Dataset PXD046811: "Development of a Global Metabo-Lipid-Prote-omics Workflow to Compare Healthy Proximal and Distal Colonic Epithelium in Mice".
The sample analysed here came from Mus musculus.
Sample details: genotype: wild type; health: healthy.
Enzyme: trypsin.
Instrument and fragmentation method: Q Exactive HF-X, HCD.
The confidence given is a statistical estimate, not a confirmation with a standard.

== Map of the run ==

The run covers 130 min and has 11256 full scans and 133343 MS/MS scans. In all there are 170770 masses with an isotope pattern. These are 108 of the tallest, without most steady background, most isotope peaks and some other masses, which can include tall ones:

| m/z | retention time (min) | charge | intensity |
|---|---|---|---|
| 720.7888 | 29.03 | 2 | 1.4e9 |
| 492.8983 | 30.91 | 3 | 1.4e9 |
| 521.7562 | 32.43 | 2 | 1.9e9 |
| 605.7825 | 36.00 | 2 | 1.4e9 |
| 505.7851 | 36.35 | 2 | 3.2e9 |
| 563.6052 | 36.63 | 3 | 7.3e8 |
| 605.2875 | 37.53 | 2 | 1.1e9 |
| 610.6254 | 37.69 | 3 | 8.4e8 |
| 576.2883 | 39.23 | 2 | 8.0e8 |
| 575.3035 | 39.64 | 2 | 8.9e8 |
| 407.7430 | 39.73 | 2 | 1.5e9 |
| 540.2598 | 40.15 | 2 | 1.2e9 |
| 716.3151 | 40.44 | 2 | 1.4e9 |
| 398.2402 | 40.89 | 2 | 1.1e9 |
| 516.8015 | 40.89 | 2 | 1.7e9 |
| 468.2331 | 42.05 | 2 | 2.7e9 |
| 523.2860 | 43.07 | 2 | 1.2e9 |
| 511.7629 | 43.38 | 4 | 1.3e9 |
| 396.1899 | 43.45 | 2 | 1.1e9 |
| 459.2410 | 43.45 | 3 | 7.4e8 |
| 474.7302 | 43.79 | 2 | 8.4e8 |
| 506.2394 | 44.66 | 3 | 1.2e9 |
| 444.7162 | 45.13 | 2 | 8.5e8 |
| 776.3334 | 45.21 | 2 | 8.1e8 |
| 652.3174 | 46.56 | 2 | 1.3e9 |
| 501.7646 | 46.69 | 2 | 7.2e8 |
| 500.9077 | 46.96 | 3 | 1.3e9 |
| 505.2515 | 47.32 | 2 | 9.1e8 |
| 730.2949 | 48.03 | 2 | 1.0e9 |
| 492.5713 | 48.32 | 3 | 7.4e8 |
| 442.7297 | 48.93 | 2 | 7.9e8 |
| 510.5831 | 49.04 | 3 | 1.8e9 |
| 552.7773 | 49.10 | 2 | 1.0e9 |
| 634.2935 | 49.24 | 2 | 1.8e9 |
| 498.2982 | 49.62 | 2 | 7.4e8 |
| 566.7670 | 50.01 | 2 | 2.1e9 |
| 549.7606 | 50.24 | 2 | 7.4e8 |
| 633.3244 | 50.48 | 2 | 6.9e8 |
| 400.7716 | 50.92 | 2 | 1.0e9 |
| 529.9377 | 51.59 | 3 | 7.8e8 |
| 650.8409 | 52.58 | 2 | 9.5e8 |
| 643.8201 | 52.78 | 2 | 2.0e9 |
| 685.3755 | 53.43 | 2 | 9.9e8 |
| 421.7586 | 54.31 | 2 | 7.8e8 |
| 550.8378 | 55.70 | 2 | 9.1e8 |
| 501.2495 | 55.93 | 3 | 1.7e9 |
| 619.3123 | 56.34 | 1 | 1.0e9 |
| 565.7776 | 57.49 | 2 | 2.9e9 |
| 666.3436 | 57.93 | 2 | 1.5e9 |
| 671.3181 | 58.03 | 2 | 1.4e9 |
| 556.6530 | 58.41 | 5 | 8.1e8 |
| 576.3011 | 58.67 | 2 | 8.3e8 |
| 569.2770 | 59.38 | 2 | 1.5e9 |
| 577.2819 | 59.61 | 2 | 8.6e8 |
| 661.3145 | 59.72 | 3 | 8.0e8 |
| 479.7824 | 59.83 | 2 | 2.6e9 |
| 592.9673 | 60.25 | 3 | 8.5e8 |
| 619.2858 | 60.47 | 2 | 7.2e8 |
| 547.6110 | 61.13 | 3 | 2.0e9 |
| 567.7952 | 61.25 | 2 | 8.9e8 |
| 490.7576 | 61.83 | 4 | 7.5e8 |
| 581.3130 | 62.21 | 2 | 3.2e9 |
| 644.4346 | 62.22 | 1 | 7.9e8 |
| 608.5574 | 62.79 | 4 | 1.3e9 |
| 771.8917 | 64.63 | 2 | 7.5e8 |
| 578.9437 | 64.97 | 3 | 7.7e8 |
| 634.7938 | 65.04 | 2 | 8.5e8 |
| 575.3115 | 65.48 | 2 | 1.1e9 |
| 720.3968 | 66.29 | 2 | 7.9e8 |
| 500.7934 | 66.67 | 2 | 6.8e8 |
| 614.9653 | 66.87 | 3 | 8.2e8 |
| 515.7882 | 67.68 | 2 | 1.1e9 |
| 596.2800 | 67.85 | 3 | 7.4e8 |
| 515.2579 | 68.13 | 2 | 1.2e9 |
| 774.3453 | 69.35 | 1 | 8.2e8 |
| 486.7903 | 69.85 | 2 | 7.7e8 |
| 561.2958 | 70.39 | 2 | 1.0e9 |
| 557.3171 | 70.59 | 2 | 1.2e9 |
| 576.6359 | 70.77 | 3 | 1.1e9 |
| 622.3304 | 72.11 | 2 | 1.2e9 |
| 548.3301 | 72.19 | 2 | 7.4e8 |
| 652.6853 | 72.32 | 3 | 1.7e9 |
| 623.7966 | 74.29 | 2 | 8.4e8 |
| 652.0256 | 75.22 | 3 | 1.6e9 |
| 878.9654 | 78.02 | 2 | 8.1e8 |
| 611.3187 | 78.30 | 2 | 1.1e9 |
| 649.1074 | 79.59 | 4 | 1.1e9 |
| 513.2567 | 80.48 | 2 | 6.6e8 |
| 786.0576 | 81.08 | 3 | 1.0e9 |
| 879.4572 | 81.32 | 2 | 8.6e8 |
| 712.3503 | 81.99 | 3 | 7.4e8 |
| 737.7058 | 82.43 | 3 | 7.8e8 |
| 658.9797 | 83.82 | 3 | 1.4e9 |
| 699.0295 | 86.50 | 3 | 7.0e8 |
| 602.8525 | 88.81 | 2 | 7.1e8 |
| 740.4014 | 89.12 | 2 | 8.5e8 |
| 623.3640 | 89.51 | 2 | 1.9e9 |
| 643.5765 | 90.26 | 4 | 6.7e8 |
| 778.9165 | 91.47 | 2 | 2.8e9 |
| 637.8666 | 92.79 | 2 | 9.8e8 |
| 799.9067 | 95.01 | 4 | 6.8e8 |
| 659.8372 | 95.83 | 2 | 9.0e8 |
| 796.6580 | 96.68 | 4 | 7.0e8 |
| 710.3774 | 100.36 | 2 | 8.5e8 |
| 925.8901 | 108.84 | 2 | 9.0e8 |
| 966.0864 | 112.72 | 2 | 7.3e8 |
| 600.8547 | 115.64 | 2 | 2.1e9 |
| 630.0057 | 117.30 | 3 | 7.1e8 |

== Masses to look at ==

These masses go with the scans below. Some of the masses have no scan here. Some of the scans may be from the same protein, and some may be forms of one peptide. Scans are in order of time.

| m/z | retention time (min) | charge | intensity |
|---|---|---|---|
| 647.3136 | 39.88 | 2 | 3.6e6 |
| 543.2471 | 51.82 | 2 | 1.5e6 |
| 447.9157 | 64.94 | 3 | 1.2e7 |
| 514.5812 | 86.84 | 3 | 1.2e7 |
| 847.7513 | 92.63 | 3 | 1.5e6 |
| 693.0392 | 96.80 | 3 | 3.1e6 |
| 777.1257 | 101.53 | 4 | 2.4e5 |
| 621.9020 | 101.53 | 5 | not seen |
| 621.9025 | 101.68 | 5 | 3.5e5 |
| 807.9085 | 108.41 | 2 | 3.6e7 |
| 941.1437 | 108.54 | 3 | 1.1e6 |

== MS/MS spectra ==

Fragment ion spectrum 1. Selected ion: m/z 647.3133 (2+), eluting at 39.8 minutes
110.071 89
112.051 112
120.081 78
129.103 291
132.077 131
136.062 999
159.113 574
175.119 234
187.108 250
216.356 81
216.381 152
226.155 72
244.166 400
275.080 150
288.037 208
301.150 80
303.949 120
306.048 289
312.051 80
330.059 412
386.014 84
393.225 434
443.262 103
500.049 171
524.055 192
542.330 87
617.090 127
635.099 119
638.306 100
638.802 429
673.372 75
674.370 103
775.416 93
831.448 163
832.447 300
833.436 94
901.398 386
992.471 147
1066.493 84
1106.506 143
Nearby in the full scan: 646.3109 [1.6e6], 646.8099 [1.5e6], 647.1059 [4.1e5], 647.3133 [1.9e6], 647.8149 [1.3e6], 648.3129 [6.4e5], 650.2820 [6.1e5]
Proposed peptide: RSQGEEVDFAR
Certainty: 0.60
Peak assignments:
175.119  y1
393.225  y3
901.398  b8
638.306  p-H2O++
638.802  p-NH3++
120.081  imm(F)
Probably co-isolated: SVNC[Carbamidomethyl]GTMVAQPK (2+, m/z 646.31): b2 187.108, y2 244.166, b3 301.150, y4 443.262, y5 542.330, y6 673.372

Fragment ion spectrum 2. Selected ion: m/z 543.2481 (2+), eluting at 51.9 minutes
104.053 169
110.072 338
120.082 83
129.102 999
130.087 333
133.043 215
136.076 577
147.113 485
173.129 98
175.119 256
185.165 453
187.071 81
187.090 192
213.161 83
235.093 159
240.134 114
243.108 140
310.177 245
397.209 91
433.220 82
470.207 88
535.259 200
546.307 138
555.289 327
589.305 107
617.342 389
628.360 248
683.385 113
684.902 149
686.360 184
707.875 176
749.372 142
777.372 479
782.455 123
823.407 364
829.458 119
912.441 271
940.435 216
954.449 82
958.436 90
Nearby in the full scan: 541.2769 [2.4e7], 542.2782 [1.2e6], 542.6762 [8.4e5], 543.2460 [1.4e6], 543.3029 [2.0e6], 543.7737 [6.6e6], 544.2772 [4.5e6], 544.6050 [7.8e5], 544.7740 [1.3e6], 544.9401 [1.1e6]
Proposed peptide: MMSFTQNAR
Certainty: 0.90
Peak assignments:
175.119  y1
589.305  y5
823.407  y7
954.449  y8
235.093  a2
104.053  imm(M)
120.082  imm(F)

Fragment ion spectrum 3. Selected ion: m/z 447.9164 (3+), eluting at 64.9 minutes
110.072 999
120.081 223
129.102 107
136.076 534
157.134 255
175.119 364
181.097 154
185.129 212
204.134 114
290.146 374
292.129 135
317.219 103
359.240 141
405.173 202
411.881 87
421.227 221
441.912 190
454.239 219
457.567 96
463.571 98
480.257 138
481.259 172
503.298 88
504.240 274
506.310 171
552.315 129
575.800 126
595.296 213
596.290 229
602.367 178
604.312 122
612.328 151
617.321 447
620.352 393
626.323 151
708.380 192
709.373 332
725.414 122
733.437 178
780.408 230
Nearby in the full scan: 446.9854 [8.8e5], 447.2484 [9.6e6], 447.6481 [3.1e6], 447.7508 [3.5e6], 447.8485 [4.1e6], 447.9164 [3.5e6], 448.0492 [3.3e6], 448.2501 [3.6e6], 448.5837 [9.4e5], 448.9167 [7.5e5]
Proposed peptide: QVRPMLLVDDR
Certainty: 0.99
Peak assignments:
175.119  y1
290.146  y2
405.173  y3
504.240  y4
617.321  y5
612.328  b5
725.414  b6
708.380  b6-NH3
575.800  b10-NH3++
441.912  p-H2O+++

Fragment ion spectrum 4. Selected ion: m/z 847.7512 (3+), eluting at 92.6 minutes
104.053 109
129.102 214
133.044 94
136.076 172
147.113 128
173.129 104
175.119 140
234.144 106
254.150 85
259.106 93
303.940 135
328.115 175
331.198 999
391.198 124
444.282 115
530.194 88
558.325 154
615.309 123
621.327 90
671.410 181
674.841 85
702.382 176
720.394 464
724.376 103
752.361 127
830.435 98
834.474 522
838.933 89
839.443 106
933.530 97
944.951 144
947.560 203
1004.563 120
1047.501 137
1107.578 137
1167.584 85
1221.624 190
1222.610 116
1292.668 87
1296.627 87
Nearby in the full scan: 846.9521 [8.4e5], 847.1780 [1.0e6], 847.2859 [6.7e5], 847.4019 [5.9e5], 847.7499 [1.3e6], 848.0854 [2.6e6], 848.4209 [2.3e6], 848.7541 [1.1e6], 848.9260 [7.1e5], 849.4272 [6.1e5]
Proposed peptide: YDKLTVPDDMAANC[Carbamidomethyl]IYLNIPSK
Certainty: 0.99
Peak assignments:
147.113  y1
234.144  y2
331.198  y3
444.282  y4
558.325  y5
671.410  y6
834.474  y7
947.560  y8
1221.624  y10
1292.668  y11
621.327  b5
720.394  b6
1047.501  b9
129.102  y1-H2O
702.382  b6-H2O
328.115  int PDD
391.198  int YLN
530.194  int PDDMA
104.053  imm(M)
133.044  imm(C(cam))
136.076  imm(Y)

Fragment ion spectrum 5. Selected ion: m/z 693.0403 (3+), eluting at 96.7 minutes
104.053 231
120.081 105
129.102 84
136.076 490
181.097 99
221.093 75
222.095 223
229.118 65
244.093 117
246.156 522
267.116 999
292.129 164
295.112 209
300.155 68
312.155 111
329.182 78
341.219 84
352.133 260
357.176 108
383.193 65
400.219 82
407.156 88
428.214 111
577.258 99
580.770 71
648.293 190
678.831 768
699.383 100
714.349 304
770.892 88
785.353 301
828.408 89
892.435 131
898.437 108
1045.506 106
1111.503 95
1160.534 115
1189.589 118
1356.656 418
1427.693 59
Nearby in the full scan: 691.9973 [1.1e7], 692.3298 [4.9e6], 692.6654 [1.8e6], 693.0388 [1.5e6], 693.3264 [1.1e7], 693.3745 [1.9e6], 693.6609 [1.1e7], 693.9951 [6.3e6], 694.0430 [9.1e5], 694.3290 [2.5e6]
Proposed peptide: YQLEIKIPETYPFNPPK
Certainty: 0.90
Peak assignments:
341.219  y3
699.383  y6
1189.589  y10
292.129  b2
129.102  y1-H2O
120.081  imm(F)
136.076  imm(Y)

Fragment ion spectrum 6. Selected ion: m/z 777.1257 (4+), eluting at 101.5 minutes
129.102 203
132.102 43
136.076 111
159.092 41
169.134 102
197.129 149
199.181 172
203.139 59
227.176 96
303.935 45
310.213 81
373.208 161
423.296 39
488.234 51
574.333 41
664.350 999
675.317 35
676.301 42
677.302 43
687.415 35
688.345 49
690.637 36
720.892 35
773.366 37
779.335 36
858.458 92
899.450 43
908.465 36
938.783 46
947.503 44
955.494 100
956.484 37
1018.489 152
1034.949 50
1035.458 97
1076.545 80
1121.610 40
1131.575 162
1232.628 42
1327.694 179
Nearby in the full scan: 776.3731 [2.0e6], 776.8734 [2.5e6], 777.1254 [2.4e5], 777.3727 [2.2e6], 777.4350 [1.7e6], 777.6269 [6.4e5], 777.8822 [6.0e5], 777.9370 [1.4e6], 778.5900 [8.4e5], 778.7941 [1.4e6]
Proposed peptide: KYVMSWIKPGMTMIEIC[Carbamidomethyl]EKLEDC[Carbamidomethyl]SR via the M+1 peak
Certainty: 0.60
Peak assignments:
779.335  y6
1034.949  y17++
908.465  b7
136.076  imm(Y)
159.092  imm(W)
1035.458  y17++ iso1

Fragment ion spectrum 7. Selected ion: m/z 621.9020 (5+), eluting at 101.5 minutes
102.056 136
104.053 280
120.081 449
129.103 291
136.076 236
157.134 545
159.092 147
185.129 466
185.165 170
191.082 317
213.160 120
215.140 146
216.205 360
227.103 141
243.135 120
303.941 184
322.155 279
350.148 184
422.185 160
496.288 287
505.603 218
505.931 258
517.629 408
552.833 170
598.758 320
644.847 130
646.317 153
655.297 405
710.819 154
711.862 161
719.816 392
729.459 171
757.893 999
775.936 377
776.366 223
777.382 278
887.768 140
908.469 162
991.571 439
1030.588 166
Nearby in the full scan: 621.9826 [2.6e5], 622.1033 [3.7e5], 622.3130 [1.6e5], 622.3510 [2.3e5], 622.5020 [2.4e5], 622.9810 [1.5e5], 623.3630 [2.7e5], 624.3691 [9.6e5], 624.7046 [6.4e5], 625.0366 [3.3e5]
Proposed peptide: KYVMSWIKPGMTMIEIC[Carbamidomethyl]EKLEDC[Carbamidomethyl]SR via the M+1 peak
Certainty: 0.90
Peak assignments:
422.185  y3
598.758  y9++
655.297  y10++
719.816  y11++
776.366  y12++
908.469  b7
711.862  b12++
777.382  b13++
710.819  y11-H2O++
102.056  imm(E)
104.053  imm(M)
136.076  imm(Y)
159.092  imm(W)

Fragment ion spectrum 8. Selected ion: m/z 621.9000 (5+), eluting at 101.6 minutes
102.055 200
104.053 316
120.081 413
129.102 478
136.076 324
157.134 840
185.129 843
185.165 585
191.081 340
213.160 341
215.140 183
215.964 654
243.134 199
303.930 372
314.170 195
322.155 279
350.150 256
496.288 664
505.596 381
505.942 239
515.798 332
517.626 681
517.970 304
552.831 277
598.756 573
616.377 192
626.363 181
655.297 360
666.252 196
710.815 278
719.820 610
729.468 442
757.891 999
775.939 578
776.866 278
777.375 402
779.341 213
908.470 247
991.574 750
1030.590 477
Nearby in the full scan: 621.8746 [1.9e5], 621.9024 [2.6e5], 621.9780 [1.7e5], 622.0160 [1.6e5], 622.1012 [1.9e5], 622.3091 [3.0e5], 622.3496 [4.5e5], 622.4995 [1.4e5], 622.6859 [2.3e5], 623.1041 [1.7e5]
Proposed peptide: KYVMSWIKPGMTMIEIC[Carbamidomethyl]EKLEDC[Carbamidomethyl]SR via the M+1 peak
Certainty: 0.90
Peak assignments:
666.252  y5
779.341  y6
598.756  y9++
655.297  y10++
719.820  y11++
908.470  b7
710.815  y11-H2O++
102.055  imm(E)
104.053  imm(M)
136.076  imm(Y)

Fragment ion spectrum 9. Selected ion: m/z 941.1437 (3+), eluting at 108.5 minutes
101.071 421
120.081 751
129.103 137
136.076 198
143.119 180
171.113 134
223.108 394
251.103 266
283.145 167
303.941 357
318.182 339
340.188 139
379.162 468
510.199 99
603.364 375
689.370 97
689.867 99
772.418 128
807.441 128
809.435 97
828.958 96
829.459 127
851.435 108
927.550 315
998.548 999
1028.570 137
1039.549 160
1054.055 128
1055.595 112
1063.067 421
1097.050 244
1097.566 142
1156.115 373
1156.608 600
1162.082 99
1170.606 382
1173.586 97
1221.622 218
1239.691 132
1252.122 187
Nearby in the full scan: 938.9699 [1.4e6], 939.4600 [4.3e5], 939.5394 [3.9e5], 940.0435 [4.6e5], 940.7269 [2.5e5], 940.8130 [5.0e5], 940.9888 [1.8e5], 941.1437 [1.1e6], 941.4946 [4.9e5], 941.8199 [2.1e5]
Proposed peptide: SYQMWEPLELTSGKDQPQVPAIFR via the M+1 peak
Certainty: 0.90
Peak assignments:
603.364  y5
927.550  y8
1055.595  y9
1170.606  y10
772.418  y14++
828.958  y15++
998.548  y18++
1063.067  y19++
1156.115  y20++
1221.622  y21++
251.103  b2
379.162  b3
510.199  b4
1054.055  y19-H2O++
223.108  a2
340.188  int EPL
101.071  imm(Q)
120.081  imm(F)
136.076  imm(Y)
829.459  y15++ iso1
1156.608  y20++ iso1

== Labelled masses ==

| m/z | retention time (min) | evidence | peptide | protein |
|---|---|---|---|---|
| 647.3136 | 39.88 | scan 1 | RSQGEEVDFAR (uncertain) | Ddah1, if the peptide is right |
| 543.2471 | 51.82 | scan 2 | MMSFTQNAR | Diaph2 |
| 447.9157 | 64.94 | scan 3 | QVRPMLLVDDR | Hdhd2 |
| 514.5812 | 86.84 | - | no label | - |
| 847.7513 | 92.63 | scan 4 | YDKLTVPDDMAANC[Carbamidomethyl]IYLNIPSK | Ddah1 |
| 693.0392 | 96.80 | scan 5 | YQLEIKIPETYPFNPPK | Ube2k |
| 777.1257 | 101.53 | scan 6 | KYVMSWIKPGMTMIEIC[Carbamidomethyl]EKLEDC[Carbamidomethyl]SR via the M+1 peak (uncertain) | Metap2, if the peptide is right |
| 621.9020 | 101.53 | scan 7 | KYVMSWIKPGMTMIEIC[Carbamidomethyl]EKLEDC[Carbamidomethyl]SR via the M+1 peak | Metap2 |
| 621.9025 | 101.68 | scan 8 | KYVMSWIKPGMTMIEIC[Carbamidomethyl]EKLEDC[Carbamidomethyl]SR via the M+1 peak | Metap2 |
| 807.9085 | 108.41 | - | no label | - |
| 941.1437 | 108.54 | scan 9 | SYQMWEPLELTSGKDQPQVPAIFR via the M+1 peak | Nat2 |